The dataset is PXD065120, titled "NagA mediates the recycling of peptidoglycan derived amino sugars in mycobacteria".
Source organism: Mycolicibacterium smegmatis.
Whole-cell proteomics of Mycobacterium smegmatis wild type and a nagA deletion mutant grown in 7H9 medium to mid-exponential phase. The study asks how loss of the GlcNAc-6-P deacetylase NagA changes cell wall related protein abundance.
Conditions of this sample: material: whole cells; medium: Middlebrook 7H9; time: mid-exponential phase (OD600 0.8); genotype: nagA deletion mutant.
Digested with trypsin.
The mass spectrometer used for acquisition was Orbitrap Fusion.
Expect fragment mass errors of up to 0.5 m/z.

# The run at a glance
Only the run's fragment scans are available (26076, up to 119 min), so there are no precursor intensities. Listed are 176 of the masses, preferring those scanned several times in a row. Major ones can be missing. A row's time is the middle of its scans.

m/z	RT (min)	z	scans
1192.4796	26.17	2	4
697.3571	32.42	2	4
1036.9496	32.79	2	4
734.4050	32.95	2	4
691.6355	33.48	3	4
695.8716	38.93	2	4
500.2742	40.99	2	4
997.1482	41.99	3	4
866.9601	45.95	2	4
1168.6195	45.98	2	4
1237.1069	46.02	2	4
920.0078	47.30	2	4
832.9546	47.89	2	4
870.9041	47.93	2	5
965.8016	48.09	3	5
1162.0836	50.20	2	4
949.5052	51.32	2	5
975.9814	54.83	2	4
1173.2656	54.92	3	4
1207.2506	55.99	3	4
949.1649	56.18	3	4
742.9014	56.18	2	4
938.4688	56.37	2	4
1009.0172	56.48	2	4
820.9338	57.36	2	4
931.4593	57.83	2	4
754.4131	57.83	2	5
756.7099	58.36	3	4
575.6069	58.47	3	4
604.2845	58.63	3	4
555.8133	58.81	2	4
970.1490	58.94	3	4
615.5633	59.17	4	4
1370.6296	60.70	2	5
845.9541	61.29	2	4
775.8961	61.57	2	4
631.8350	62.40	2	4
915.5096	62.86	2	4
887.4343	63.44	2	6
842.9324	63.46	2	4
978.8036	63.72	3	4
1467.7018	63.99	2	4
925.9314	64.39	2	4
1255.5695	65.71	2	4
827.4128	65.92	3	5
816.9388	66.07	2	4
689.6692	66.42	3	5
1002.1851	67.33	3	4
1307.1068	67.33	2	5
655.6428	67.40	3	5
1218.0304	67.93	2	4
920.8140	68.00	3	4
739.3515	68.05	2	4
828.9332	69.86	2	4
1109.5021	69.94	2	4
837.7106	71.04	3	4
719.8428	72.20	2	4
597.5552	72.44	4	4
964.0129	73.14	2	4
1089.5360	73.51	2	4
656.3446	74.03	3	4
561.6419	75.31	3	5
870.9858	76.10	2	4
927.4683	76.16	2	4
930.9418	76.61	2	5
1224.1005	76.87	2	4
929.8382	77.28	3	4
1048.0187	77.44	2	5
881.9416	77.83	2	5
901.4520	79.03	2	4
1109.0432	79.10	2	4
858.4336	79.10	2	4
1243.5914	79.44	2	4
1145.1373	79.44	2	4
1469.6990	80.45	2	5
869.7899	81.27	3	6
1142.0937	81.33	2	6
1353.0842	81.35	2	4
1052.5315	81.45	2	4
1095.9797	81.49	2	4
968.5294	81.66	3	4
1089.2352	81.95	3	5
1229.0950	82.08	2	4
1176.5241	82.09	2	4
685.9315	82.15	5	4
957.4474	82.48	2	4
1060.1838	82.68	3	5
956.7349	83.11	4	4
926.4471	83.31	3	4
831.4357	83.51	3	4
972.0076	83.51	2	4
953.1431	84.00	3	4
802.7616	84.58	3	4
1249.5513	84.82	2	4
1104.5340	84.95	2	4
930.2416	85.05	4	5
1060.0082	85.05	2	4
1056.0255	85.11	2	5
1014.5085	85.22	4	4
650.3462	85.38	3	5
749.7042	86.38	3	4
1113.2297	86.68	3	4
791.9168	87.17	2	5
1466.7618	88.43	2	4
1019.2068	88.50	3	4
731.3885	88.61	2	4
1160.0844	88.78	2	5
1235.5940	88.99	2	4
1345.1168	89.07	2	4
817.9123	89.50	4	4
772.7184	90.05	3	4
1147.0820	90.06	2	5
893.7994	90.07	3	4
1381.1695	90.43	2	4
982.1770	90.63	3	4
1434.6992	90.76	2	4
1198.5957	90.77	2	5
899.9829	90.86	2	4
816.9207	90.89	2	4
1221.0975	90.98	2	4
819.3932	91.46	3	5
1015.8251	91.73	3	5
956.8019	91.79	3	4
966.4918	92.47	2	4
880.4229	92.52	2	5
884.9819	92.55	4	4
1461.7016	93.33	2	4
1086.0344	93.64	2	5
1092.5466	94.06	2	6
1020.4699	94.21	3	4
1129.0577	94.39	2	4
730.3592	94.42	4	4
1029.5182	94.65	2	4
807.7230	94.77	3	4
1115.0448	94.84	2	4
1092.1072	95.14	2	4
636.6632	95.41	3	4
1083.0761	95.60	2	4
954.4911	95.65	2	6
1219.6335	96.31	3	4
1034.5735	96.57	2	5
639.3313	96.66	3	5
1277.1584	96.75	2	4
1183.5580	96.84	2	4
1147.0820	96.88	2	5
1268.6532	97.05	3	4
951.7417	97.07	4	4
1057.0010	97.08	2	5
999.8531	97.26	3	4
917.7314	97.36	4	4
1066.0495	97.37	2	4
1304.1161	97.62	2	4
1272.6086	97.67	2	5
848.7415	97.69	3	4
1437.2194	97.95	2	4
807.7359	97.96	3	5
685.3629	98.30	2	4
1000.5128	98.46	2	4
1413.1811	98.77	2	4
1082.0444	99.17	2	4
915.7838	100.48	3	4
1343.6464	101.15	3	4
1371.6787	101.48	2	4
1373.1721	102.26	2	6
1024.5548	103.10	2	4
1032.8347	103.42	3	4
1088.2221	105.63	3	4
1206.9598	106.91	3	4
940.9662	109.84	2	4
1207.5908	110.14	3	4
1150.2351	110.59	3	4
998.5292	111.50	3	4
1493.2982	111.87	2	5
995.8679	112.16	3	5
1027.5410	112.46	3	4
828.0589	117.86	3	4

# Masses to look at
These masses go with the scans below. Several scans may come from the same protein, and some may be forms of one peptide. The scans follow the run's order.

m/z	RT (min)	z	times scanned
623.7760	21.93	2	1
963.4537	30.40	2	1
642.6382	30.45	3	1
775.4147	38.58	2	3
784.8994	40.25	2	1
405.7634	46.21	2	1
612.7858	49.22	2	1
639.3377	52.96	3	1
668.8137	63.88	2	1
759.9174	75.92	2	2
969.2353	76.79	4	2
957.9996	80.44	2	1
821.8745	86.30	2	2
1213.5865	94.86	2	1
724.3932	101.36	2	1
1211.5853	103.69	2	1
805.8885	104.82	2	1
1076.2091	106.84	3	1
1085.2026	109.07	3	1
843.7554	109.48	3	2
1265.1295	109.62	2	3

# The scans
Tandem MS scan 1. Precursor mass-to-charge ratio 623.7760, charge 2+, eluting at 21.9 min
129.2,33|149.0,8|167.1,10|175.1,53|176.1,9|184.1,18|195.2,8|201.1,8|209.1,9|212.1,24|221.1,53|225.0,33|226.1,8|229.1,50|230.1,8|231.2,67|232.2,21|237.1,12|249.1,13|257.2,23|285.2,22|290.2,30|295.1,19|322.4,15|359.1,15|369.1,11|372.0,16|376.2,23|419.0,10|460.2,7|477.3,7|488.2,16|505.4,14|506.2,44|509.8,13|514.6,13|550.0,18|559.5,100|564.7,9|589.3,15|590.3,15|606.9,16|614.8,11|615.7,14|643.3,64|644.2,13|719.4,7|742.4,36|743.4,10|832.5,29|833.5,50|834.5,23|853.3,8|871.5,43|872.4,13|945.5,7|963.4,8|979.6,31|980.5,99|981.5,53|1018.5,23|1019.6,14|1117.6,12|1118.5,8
Candidate sequences:
1. NNFEVHSEDR [99%]
From: Probable allantoicase (alc, I7FL39)
Assignments:
175.1,y1+
201.1,a2+
212.1,b2-NH3+
229.1,b2+
290.2,y2+
322.4,y5++
359.1,b3-NH3+
372.0,y6++
376.2,b3+
477.3,a4+
488.2,b4-NH3+
506.2,y4+
509.8,y8++
614.8,parent-H2O++
643.3,y5+
644.2,y5+ isotope
742.4,y6+
743.4,y6+ isotope
853.3,y7-H2O+
871.5,y7+
872.4,y7+ isotope
1018.5,y8+
1019.6,y8+ isotope

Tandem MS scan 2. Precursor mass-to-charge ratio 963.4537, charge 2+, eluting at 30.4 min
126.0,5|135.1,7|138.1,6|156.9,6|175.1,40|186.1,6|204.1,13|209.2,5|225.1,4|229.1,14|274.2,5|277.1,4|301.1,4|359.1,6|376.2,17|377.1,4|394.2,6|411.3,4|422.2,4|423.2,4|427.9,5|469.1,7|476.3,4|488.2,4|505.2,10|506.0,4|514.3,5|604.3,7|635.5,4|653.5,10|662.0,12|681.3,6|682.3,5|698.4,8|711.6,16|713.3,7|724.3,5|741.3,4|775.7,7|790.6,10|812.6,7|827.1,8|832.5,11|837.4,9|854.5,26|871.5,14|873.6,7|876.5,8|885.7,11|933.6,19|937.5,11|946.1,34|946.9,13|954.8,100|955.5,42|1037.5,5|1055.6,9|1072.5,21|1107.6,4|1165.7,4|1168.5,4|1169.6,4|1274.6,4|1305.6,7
Relative to scan 1, this peptide measures about 679.36 Da heavier. Shared peaks include that scan's b2+, b3+ and y1+. Moved by the same mass, divided by the ion's charge: scan 1's y5++ to 662.0 (y10++ here), y6++ to 711.6 (y11++ here).
Candidate sequences:
1. NNFEVHSEDRWTHVR [99%]
From: Probable allantoicase (alc, I7FL39)
Assignments:
175.1,y1+
229.1,b2+
274.2,y2+
359.1,b3-NH3+
376.2,b3+
377.1,b3+ isotope
394.2,y3-NH3+
411.3,y3+
488.2,b4-NH3+
505.2,b4+
506.0,b4+ isotope
604.3,b5+
662.0,y10++
681.3,y5-NH3+
698.4,y5+
711.6,y11++
713.3,a6+
724.3,b6-NH3+
741.3,b6+
827.1,b13++
837.4,y6-NH3+
854.5,y6+
954.8,parent-H2O++
1055.6,b9-NH3+
1072.5,b9+
1168.5,y9-NH3+
1305.6,y10-NH3+

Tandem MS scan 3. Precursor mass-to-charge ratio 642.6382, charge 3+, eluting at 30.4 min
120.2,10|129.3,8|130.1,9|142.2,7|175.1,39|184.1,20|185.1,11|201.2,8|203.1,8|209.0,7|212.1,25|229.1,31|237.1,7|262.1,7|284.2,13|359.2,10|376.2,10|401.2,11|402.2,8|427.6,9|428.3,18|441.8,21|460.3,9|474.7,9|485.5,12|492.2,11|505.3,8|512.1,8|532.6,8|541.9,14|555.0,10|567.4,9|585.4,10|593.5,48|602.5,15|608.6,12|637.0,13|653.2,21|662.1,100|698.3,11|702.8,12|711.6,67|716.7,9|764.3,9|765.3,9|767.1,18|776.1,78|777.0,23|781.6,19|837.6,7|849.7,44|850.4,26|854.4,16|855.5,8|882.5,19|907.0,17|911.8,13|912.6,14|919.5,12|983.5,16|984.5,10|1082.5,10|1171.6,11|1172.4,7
The same neutral mass as scan 2, in a different charge state and at about the same time. Recurring here: scan 2's b2+, b3+, b4+, y1+, y5+, y6+, y10++ and y11++.
Candidate sequences:
1. NNFEVHSEDRWTHVR [99%]
From: Probable allantoicase (alc, I7FL39)
Assignments:
120.2,immonium F
175.1,y1+
201.2,a2+
212.1,b2-NH3+
229.1,b2+
359.2,b3-NH3+
376.2,b3+
441.8,y10+++
474.7,y11+++
485.5,y7++
505.3,b4+
593.5,y9++
637.0,parent-H2O+++
662.1,y10++
698.3,y5+
711.6,y11++
776.1,y12++
837.6,y6-NH3+
849.7,y13++
854.4,y6+
855.5,y6+ isotope

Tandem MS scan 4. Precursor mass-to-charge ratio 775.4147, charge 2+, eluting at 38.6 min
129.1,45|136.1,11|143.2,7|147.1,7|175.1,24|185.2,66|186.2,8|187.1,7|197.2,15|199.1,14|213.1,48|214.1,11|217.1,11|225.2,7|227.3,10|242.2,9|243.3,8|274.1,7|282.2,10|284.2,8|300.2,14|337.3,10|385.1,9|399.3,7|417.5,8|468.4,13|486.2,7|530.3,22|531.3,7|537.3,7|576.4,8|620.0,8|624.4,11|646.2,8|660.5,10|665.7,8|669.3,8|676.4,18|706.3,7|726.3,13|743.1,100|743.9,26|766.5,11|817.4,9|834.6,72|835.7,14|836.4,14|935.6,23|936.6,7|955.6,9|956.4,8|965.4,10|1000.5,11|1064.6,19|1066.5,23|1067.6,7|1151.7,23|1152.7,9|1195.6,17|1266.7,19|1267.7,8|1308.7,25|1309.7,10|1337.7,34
Candidate sequences:
1. VLADSETPLSAYRK [99%]
From: Anthranilate synthase component 1 (trpE, A0QX93)
Assignments:
129.1,y1-H2O+
136.1,immonium Y
147.1,y1+
185.2,a2+
213.1,b2+
284.2,b3+
399.3,b4+
468.4,y8++ or b5-H2O+
486.2,b5+
537.3,y4+
576.4,y10++
624.4,y5+
660.5,y12-H2O++
669.3,y12++
766.5,parent-H2O++
834.6,y7+
835.7,y7+ isotope
935.6,y8+
936.6,y8+ isotope
1064.6,y9+
1066.5,b11-H2O+
1067.6,b11-H2O+ isotope
1151.7,y10+
1152.7,y10+ isotope
1266.7,y11+
1267.7,y11+ isotope
1337.7,y12+

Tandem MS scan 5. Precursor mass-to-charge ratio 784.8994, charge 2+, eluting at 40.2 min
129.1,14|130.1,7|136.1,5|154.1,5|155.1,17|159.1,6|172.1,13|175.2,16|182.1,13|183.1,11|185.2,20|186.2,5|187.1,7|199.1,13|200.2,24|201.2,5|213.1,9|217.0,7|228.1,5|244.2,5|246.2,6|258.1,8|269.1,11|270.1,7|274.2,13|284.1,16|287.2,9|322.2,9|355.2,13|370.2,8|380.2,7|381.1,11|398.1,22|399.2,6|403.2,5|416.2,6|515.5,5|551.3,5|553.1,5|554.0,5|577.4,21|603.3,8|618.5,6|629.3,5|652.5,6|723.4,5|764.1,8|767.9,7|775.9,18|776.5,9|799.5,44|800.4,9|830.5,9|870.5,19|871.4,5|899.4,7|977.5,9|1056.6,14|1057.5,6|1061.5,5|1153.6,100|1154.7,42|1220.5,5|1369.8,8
Candidate sequences:
1. QASEPGEAPVTVEVR [99%]
From: Glycerol dehydratase large subunit (MSMEG_6321, A0R5V1)
Assignments:
172.1,a2+
175.2,y1+
182.1,b2-H2O+
200.2,b2+
269.1,b3-H2O+
274.2,y2+
287.2,b3+
398.1,b4-H2O+
403.2,y3+
416.2,b4+
577.4,y11++
603.3,y5+
775.9,parent-H2O++
799.5,y7+
800.4,y7+ isotope
870.5,y8+
871.4,y8+ isotope
1056.6,y10+
1057.5,y10+ isotope
1153.6,y11+
1154.7,y11+ isotope
1369.8,y13+

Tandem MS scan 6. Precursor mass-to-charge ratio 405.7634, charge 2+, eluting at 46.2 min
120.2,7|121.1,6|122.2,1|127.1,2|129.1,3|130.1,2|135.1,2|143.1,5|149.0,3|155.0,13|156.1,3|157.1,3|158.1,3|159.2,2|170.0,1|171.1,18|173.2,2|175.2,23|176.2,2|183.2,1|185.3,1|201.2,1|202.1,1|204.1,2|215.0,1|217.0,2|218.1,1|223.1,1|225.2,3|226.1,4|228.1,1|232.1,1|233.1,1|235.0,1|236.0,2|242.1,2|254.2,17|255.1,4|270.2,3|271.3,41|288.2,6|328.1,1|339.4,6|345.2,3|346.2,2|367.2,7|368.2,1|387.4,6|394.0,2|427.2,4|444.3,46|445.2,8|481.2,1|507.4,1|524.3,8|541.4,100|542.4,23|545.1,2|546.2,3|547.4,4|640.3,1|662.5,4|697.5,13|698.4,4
Candidate sequences:
1. LGVPGVIR [99%]
From: Probable allantoicase (alc, I7FL39)
Assignments:
143.1,a2+
157.1,y1-H2O+
171.1,b2+
175.2,y1+
271.3,y5++
288.2,y2+
367.2,b4+
368.2,b4+ isotope
387.4,y3+
427.2,y4-NH3+
444.3,y4+
445.2,y4+ isotope
524.3,y5-NH3+
541.4,y5+
542.4,y5+ isotope
697.5,y7+
698.4,y7+ isotope

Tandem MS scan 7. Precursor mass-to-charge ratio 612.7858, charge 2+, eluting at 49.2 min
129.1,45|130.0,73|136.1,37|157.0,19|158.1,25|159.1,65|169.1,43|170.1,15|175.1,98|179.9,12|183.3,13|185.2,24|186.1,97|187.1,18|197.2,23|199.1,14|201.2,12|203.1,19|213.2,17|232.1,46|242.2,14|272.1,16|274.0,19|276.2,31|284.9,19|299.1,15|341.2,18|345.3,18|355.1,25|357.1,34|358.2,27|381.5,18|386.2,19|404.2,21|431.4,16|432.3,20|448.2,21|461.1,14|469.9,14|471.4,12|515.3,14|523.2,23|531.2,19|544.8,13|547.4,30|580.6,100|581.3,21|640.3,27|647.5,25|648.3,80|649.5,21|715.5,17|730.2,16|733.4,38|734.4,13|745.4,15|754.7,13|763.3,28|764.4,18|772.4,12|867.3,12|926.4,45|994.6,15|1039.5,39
Candidate sequences:
1. GQIYDGWETR [99%]
From: Probable allantoicase (alc, I7FL39)
Assignments:
136.1,immonium Y
158.1,a2+ or y1-NH3+
159.1,immonium W
169.1,b2-NH3+
175.1,y1+
186.1,b2+
276.2,y2+
299.1,b3+
648.3,y5+
649.5,y5+ isotope
745.4,y6-H2O+
763.3,y6+
764.4,y6+ isotope
926.4,y7+
1039.5,y8+

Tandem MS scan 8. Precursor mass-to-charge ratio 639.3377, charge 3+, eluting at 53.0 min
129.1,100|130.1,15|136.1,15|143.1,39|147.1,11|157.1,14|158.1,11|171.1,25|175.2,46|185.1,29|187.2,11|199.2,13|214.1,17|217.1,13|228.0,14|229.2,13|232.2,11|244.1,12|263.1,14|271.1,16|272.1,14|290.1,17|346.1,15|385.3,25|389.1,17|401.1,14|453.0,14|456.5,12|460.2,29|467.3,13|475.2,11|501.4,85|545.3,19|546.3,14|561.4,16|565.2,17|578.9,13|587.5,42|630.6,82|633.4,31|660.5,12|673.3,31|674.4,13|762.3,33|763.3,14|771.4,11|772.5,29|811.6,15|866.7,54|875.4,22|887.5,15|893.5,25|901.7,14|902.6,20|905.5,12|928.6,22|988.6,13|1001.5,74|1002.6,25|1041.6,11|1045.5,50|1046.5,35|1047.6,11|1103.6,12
Candidate sequences:
1. LAANRPGTFLLESAENGR [99%]
From: Anthranilate synthase component 1 (trpE, A0QX93)
Assignments:
157.1,a2+ or y1-H2O+
175.2,y1+
185.1,b2+
214.1,y2-H2O+
232.2,y2+
346.1,y3+
475.2,y4+
546.3,y5+
762.3,y7+
763.3,y7+ isotope
866.7,y16++
875.4,y8+
928.6,b9+
988.6,y9+
1041.6,b10+

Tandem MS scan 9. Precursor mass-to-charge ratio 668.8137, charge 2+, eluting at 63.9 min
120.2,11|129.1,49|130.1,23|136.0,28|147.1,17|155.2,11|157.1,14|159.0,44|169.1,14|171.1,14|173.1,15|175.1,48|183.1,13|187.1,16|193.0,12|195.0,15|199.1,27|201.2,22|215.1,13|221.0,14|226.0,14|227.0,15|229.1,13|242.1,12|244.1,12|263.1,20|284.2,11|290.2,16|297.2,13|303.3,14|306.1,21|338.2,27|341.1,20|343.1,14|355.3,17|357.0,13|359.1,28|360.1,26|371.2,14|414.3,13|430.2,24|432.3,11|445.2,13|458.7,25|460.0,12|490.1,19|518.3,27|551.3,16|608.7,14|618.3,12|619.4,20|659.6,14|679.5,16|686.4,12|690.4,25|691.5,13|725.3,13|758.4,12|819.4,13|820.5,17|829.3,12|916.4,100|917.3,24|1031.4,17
Candidate sequences:
1. TGFDPEAEAIMR [99%]
From: Glycerol dehydratase large subunit (MSMEG_6321, A0R5V1)
Assignments:
120.2,immonium F
157.1,y1-H2O+
159.0,b2+
175.1,y1+
306.1,y2+ or b3+
458.7,y8++
490.1,y4+ or a5+
518.3,b5+
618.3,y11++
619.4,y5+
659.6,parent-H2O++
690.4,y6+
691.5,y6+ isotope
819.4,y7+
829.3,b8-H2O+
916.4,y8+
917.3,y8+ isotope
1031.4,y9+ or b10+

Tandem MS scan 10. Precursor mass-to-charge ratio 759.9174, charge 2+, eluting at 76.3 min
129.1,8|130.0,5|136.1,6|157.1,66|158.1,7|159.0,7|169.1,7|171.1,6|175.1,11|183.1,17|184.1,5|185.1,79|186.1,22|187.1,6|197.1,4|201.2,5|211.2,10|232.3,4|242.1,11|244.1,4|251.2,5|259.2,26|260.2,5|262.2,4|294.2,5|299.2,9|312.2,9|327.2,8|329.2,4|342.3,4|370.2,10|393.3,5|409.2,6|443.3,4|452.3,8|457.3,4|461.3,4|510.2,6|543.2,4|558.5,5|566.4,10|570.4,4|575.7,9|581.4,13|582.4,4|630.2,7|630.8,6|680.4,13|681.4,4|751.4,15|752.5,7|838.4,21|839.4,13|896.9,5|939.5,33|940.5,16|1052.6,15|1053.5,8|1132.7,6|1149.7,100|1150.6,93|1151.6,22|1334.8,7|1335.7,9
Candidate sequences:
1. ALGQPLTSAVATFSR [99%]
From: Anthranilate synthase component 1 (trpE, A0QX93)
Assignments:
157.1,a2+ or y1-H2O+
175.1,y1+
185.1,b2+
242.1,b3+
244.1,y2-H2O+
262.2,y2+
342.3,a4+
370.2,b4+
409.2,y3+
510.2,y4+
566.4,y11-H2O++
575.7,y11++
581.4,y5+
582.4,y5+ isotope
680.4,y6+
681.4,b7+
838.4,y8+
939.5,y9+
940.5,y9+ isotope
1052.6,y10+
1053.5,y10+ isotope
1132.7,y11-NH3+
1149.7,y11+
1334.8,y13+

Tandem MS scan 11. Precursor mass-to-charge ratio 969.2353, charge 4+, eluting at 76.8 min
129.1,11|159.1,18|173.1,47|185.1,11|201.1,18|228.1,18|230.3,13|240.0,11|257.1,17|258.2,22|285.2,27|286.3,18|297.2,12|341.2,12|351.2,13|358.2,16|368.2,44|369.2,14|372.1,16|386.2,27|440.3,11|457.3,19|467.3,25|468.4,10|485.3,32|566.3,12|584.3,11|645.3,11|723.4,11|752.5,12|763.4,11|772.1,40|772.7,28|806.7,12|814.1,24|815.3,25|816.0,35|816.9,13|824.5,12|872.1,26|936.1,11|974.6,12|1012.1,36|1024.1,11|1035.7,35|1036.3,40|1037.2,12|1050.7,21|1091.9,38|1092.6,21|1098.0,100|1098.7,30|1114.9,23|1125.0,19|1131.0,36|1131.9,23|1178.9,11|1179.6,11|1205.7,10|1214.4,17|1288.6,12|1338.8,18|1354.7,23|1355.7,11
Candidate sequences:
1. SLGGAVVWANDETFAEKENLISPGPSQYRPATFGHK [90%]
From: Probable allantoicase (alc, I7FL39)
Assignments:
129.1,y1-H2O+
159.1,immonium W
173.1,a2+
201.1,b2+
230.3,a3+
258.2,b3+
297.2,b4-H2O+
341.2,y3+
358.2,a5+
368.2,b5-H2O+
369.2,b5-H2O+ isotope
386.2,b5+
457.3,y8++ or a6+
467.3,b6-H2O+
468.4,b6-H2O+ isotope
485.3,b6+
566.3,b7-H2O+
584.3,b7+
723.4,y13++
752.5,b8-H2O+
772.1,y14++
872.1,y16++
1012.1,y27+++
1035.7,y28+++
1098.0,y29+++
1131.0,y30+++
1178.9,y21++ or b33+++
1214.4,y22++

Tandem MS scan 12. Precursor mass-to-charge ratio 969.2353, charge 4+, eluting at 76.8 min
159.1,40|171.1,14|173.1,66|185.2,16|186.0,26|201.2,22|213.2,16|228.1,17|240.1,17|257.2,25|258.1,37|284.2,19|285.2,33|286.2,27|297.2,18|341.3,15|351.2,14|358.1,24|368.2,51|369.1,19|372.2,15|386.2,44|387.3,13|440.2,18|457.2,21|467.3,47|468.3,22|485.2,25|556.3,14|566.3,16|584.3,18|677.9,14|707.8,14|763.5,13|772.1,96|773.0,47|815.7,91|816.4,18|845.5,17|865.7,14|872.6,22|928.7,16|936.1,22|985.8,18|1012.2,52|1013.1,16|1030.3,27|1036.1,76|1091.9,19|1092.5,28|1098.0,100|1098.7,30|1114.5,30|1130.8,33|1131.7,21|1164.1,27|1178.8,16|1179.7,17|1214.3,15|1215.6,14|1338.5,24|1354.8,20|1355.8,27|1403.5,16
The same precursor as scan 11 and at about the same time. Recurring here: that scan's b6+, b7+, y3+, y14++, y22++, y27+++, y29+++ and y30+++.
Candidate sequences:
1. SLGGAVVWANDETFAEKENLISPGPSQYRPATFGHK [99%]
From: Probable allantoicase (alc, I7FL39)
Assignments:
159.1,immonium W
171.1,y3++
173.1,a2+
201.2,b2+
240.1,b3-H2O+
258.1,b3+
284.2,y2+
297.2,b4-H2O+
341.3,y3+
358.1,a5+
368.2,b5-H2O+
386.2,b5+
387.3,b5+ isotope
457.2,y8++ or a6+
467.3,b6-H2O+
485.2,b6+
566.3,b7-H2O+
584.3,b7+
772.1,y14++
815.7,y15++
928.7,y17++
985.8,y18++
1012.2,y27+++
1098.0,y29+++
1130.8,y30+++
1178.8,y21++ or b33+++
1214.3,y22++
1338.5,y24++

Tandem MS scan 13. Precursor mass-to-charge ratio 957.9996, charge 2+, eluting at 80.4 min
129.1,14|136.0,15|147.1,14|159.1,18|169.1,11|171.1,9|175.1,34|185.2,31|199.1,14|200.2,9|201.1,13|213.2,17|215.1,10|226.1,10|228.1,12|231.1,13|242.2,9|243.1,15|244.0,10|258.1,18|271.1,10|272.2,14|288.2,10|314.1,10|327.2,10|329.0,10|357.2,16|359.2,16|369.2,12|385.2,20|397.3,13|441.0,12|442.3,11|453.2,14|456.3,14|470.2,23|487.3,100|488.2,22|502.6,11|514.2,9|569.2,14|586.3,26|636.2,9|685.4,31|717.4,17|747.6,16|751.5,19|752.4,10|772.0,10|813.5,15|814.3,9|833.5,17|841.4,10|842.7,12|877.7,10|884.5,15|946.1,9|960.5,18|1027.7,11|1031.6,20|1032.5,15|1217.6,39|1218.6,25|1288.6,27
Candidate sequences:
1. LVGDIEAGEAFQVVPSQR [99%]
From: Anthranilate synthase component 1 (trpE, A0QX93)
Assignments:
175.1,y1+
185.2,a2+
213.2,b2+
242.2,a3+
357.2,a4+
385.2,b4+
470.2,y4-NH3+ or a5+
487.3,y4+
488.2,y4+ isotope
586.3,y5+
685.4,y6+
813.5,y7+
884.5,b9+
960.5,y8+
1031.6,y9+
1032.5,y9+ isotope
1217.6,y11+
1218.6,y11+ isotope
1288.6,y12+

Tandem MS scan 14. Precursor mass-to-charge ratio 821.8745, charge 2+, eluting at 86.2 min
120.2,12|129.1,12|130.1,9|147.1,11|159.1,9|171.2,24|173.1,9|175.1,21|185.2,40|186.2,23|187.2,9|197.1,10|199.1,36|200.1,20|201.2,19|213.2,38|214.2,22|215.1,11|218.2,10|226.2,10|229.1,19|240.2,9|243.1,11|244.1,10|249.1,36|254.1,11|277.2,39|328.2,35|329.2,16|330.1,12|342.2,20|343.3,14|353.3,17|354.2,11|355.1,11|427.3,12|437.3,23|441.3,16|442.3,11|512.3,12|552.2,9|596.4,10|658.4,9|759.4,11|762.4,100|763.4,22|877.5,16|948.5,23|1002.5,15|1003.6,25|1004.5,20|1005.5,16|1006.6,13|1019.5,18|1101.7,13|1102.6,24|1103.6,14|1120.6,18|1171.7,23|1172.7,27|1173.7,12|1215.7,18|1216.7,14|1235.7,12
Candidate sequences:
1. FEMDTAADPLDVYR [99%]
From: Anthranilate synthase component 1 (trpE, A0QX93)
Assignments:
175.1,y1+
249.1,a2+
277.2,b2+
437.3,y3+
596.4,a5+
762.4,y6+
763.4,y6+ isotope
877.5,y7+
948.5,y8+
1002.5,y9-NH3+
1019.5,y9+
1102.6,y10-H2O+
1120.6,y10+
1235.7,y11+

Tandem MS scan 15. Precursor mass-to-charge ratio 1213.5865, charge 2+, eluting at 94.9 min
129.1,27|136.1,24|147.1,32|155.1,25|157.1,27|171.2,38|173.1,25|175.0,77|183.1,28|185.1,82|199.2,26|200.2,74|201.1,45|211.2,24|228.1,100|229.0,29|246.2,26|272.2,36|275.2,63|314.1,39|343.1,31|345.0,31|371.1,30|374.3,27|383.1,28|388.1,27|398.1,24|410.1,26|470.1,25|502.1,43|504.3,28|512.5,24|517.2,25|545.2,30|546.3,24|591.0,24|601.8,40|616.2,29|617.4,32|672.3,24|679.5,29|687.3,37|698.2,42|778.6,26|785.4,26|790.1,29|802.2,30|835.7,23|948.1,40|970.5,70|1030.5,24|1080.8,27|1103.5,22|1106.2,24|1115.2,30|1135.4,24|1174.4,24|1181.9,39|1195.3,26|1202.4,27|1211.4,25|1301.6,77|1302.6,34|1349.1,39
Candidate sequences:
1. LAEVDTSYFVGNC(cam)PGEAALSGLR [90%]
From: Probable allantoicase (alc, I7FL39)
Assignments:
136.1,immonium Y
157.1,a2+ or y1-H2O+
175.0,y1+
185.1,b2+
314.1,b3+
345.0,y3+
545.2,y5+
616.2,y6+
687.3,y7+
698.2,b7-H2O+
970.5,y10+
1301.6,y13+
1302.6,y13+ isotope

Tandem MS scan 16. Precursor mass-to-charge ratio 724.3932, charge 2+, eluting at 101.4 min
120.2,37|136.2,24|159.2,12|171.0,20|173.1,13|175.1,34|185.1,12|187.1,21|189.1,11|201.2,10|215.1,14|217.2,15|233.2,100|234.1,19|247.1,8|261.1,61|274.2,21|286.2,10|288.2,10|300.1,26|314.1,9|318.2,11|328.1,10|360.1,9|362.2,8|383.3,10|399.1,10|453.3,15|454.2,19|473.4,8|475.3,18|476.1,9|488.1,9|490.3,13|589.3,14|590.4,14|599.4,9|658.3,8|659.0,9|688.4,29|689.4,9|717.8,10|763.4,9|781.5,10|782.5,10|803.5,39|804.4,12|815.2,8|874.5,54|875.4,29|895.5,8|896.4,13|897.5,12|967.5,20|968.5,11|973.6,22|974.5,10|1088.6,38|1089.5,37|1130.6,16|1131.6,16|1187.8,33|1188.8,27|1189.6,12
Candidate sequences:
1. FLVDVADVVSEVR [99%]
From: Probable allantoicase (alc, I7FL39)
Assignments:
175.1,y1+
233.2,a2+
261.1,b2+
274.2,y2+
360.1,b3+
475.3,b4+
490.3,y4+
589.3,y5+
688.4,y6+
689.4,y6+ isotope
803.5,y7+
804.4,y7+ isotope
874.5,y8+
875.4,y8+ isotope
973.6,y9+
974.5,y9+ isotope
1088.6,y10+
1187.8,y11+
1188.8,y11+ isotope

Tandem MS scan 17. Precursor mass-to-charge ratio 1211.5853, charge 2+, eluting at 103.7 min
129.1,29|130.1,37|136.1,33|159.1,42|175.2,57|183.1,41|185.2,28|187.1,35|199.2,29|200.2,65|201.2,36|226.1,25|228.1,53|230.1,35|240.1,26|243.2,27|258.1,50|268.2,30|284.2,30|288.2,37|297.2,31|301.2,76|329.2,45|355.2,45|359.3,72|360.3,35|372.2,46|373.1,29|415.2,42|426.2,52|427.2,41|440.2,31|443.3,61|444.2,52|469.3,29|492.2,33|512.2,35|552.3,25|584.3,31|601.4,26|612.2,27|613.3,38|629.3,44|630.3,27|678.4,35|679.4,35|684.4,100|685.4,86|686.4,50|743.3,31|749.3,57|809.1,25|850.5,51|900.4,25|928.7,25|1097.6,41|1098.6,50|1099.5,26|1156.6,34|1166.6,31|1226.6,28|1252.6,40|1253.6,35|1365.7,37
Candidate sequences:
1. DNAAAWLGTAPEGAPSGGDPLDALR [99%]
From: Anthranilate synthase component 1 (trpE, A0QX93)
Assignments:
159.1,immonium W
175.2,y1+
230.1,b2+
284.2,b3-NH3+
288.2,y2+
301.2,b3+
355.2,b4-NH3+
359.3,y3+
372.2,b4+
426.2,b5-NH3+
443.3,b5+
601.4,a6+
612.2,b6-NH3+
613.3,y13++
629.3,b6+
684.4,y6+
900.4,b9+
1097.6,y11+
1226.6,a13+

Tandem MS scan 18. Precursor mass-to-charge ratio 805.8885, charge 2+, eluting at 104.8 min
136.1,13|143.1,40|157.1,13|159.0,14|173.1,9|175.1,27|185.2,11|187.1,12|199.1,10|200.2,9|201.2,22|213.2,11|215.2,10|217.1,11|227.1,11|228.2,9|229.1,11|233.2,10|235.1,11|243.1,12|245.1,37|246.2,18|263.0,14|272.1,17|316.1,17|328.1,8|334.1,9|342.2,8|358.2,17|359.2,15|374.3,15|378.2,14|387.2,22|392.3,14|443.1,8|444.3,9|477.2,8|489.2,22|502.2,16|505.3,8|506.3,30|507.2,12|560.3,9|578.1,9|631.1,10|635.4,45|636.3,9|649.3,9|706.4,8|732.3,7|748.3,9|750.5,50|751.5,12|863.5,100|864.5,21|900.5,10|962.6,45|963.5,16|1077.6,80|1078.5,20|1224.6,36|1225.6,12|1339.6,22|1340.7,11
Candidate sequences:
1. AAEDFDVIDEFIAR [99%]
From: Glycerol dehydratase large subunit (MSMEG_6321, A0R5V1)
Assignments:
143.1,b2+
157.1,y1-H2O+
175.1,y1+
229.1,y2-NH3+
272.1,b3+
342.2,y3-NH3+
359.2,y3+
387.2,b4+
506.3,y4+
507.2,y4+ isotope
631.1,b6-H2O+
635.4,y5+
636.3,y5+ isotope
649.3,b6+
732.3,y6-H2O+
748.3,b7+
750.5,y6+
751.5,y6+ isotope
863.5,y7+
864.5,y7+ isotope
962.6,y8+
963.5,y8+ isotope
1077.6,y9+
1078.5,y9+ isotope
1224.6,y10+
1225.6,y10+ isotope
1339.6,y11+
1340.7,y11+ isotope

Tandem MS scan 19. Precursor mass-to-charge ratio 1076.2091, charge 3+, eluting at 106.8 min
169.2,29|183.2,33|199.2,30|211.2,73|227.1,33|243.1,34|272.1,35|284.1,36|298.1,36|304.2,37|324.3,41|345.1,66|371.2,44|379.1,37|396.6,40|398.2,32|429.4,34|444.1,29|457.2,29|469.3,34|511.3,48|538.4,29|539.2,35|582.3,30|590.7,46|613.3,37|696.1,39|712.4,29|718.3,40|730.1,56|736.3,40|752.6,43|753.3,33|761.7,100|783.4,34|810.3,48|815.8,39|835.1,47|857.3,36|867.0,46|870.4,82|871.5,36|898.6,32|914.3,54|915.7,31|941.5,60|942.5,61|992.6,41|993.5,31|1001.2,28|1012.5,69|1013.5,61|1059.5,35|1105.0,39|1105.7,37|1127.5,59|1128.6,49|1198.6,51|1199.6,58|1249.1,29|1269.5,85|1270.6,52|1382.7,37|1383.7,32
Candidate sequences:
1. TPSNQAHVTNQLDDPLLIAADAASAVAYGFR [99%]
From: Glycerol dehydratase large subunit (MSMEG_6321, A0R5V1)
Assignments:
199.2,b2+
304.2,y2-H2O+
379.1,y3+
582.3,b6-NH3+
613.3,y5+
712.4,y6+
718.3,b7-H2O+
736.3,b7+
783.4,y7+
810.3,b15++
870.4,y8+
871.5,y8+ isotope
941.5,y9+
1012.5,y10+
1127.5,y11+
1128.6,y11+ isotope
1198.6,y12+
1249.1,b25-H2O++
1269.5,y13+
1270.6,y13+ isotope
1382.7,y14+
1383.7,y14+ isotope

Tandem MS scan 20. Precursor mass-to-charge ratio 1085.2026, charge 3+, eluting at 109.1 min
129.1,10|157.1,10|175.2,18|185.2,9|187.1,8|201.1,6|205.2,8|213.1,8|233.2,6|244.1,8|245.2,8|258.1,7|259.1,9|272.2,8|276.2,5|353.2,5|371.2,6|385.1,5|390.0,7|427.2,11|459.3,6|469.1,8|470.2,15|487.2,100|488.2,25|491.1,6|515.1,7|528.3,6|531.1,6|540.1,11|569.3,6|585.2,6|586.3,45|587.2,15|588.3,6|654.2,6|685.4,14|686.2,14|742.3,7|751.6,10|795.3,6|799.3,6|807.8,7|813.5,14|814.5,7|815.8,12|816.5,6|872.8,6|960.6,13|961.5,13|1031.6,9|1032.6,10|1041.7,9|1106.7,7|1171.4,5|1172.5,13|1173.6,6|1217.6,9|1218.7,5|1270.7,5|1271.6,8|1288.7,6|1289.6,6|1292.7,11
Against scan 13, this peptide measures about 1338.60 Da heavier. Shared peaks include that scan's y4+, y5+, y6+, y7+, y8+, y9+, y11+ and y12+.
Candidate sequences:
1. TMEEYTEIVDKLVGDIEAGEAFQVVPSQR [90%]
From: Anthranilate synthase component 1 (trpE, A0QX93)
Assignments:
157.1,y1-H2O+
175.2,y1+
205.2,a2+
233.2,b2+
244.1,y4++
470.2,y4-NH3+
487.2,y4+
488.2,y4+ isotope
491.1,b4+
569.3,y5-NH3+
586.3,y5+
587.2,y5+ isotope
654.2,b5+
685.4,y6+
813.5,y7+
814.5,y7+ isotope
960.6,y8+
1031.6,y9+
1217.6,y11+
1218.7,y11+ isotope
1270.7,y12-H2O+
1271.6,y12-NH3+
1288.7,y12+
1289.6,y12+ isotope

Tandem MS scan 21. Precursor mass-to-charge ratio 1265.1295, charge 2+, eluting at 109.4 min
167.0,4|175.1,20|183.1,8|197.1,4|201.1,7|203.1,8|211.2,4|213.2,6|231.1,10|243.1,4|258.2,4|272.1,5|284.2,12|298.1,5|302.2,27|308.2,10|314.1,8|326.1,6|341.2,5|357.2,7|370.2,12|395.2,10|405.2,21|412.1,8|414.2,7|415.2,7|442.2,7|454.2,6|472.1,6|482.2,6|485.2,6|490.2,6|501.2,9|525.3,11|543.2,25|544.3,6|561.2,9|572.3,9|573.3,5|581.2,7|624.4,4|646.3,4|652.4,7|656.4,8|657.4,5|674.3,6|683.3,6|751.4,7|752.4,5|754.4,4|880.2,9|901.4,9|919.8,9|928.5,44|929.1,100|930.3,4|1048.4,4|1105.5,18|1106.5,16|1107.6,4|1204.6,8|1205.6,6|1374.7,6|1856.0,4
Candidate sequences:
1. TEAMAGLPPLSSGLVGFFAYDMVR [98%]
From: Anthranilate synthase component 1 (trpE, A0QX93)
Assignments:
175.1,y1+
203.1,a2+
213.2,b2-H2O+
231.1,b2+
284.2,b3-H2O+
302.2,b3+
405.2,y3+ or a4+
543.2,b6-H2O+
544.3,b6-H2O+ isotope
561.2,b6+
646.3,a7+
656.4,b7-H2O+
674.3,b7+
683.3,y5+
754.4,y6+
880.2,y16++
901.4,y7+
919.8,y17-H2O++
928.5,y17++
1048.4,y8+
1105.5,y9+
1204.6,y10+
1205.6,y10+ isotope
1374.7,y12+
1856.0,y17+

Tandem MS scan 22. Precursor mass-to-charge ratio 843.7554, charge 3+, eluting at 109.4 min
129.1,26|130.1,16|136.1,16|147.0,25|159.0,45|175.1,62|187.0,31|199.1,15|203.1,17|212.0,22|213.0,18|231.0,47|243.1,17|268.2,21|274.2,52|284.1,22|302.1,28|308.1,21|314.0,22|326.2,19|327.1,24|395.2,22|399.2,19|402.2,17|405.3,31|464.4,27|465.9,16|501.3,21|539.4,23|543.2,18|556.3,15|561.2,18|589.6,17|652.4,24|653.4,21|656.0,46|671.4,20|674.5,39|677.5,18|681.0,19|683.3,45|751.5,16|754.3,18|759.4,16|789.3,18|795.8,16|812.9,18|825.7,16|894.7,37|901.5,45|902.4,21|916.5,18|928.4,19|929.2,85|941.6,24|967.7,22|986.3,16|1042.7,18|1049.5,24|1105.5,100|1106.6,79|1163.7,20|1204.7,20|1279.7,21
Same neutral mass as scan 21, at another charge and at about the same time. The peaks in common include that scan's b6+, y1+, y5+, y6+, y7+, y9+, y10+ and y17++.
Candidate sequences:
1. TEAMAGLPPLSSGLVGFFAYDMVR [99%]
From: Anthranilate synthase component 1 (trpE, A0QX93)
Assignments:
136.1,immonium Y
175.1,y1+
203.1,a2+ or y3++
231.0,b2+
274.2,y2+
284.1,b3-H2O+
302.1,b3+
405.3,y3+
543.2,b6-H2O+
561.2,b6+
683.3,y5+
754.3,y6+
901.5,y7+
902.4,y7+ isotope
928.4,y17++
1049.5,y20++
1105.5,y9+
1106.6,y9+ isotope
1204.7,y10+

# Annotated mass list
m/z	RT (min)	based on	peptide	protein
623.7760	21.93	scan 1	NNFEVHSEDR	alc
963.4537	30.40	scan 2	NNFEVHSEDRWTHVR	alc
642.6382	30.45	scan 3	NNFEVHSEDRWTHVR	alc
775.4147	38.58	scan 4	VLADSETPLSAYRK	trpE
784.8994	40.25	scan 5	QASEPGEAPVTVEVR	Glycerol dehydratase large subunit (A0R5V1)
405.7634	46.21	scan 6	LGVPGVIR	alc
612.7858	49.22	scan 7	GQIYDGWETR	alc
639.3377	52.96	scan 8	LAANRPGTFLLESAENGR	trpE
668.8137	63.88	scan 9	TGFDPEAEAIMR	Glycerol dehydratase large subunit (A0R5V1)
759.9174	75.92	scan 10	ALGQPLTSAVATFSR	trpE
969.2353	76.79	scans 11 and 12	SLGGAVVWANDETFAEKENLISPGPSQYRPATFGHK	alc
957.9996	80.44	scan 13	LVGDIEAGEAFQVVPSQR	trpE
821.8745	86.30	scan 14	FEMDTAADPLDVYR	trpE
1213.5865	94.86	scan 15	LAEVDTSYFVGNC(cam)PGEAALSGLR	alc
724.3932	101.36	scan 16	FLVDVADVVSEVR	alc
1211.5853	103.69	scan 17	DNAAAWLGTAPEGAPSGGDPLDALR	trpE
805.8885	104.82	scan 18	AAEDFDVIDEFIAR	Glycerol dehydratase large subunit (A0R5V1)
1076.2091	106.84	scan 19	TPSNQAHVTNQLDDPLLIAADAASAVAYGFR	Glycerol dehydratase large subunit (A0R5V1)
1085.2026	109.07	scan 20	TMEEYTEIVDKLVGDIEAGEAFQVVPSQR	trpE
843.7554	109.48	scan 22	TEAMAGLPPLSSGLVGFFAYDMVR	trpE
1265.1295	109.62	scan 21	TEAMAGLPPLSSGLVGFFAYDMVR	trpE

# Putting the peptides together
- Scans 1, 2, 3, 6, 7, 11, 12, 15 and 16: 7 peptides of Probable allantoicase (alc, I7FL39). These scans cover residues 18-63, 77-84, 138-152, 245-267 and 289-301 of its 320 residues.
- Scans 4, 8, 10, 13, 14, 17, 20, 21 and 22: 8 peptides of Anthranilate synthase component 1 (trpE, A0QX93). These scans cover residues 48-79, 99-123, 131-154, 223-237 and 247-289 of its 524 residues.
- Scans 5, 9, 18 and 19: 4 peptides of Glycerol dehydratase large subunit (MSMEG_6321, A0R5V1). These scans cover residues 68-81, 150-180, 493-504 and 741-755 of its 757 residues.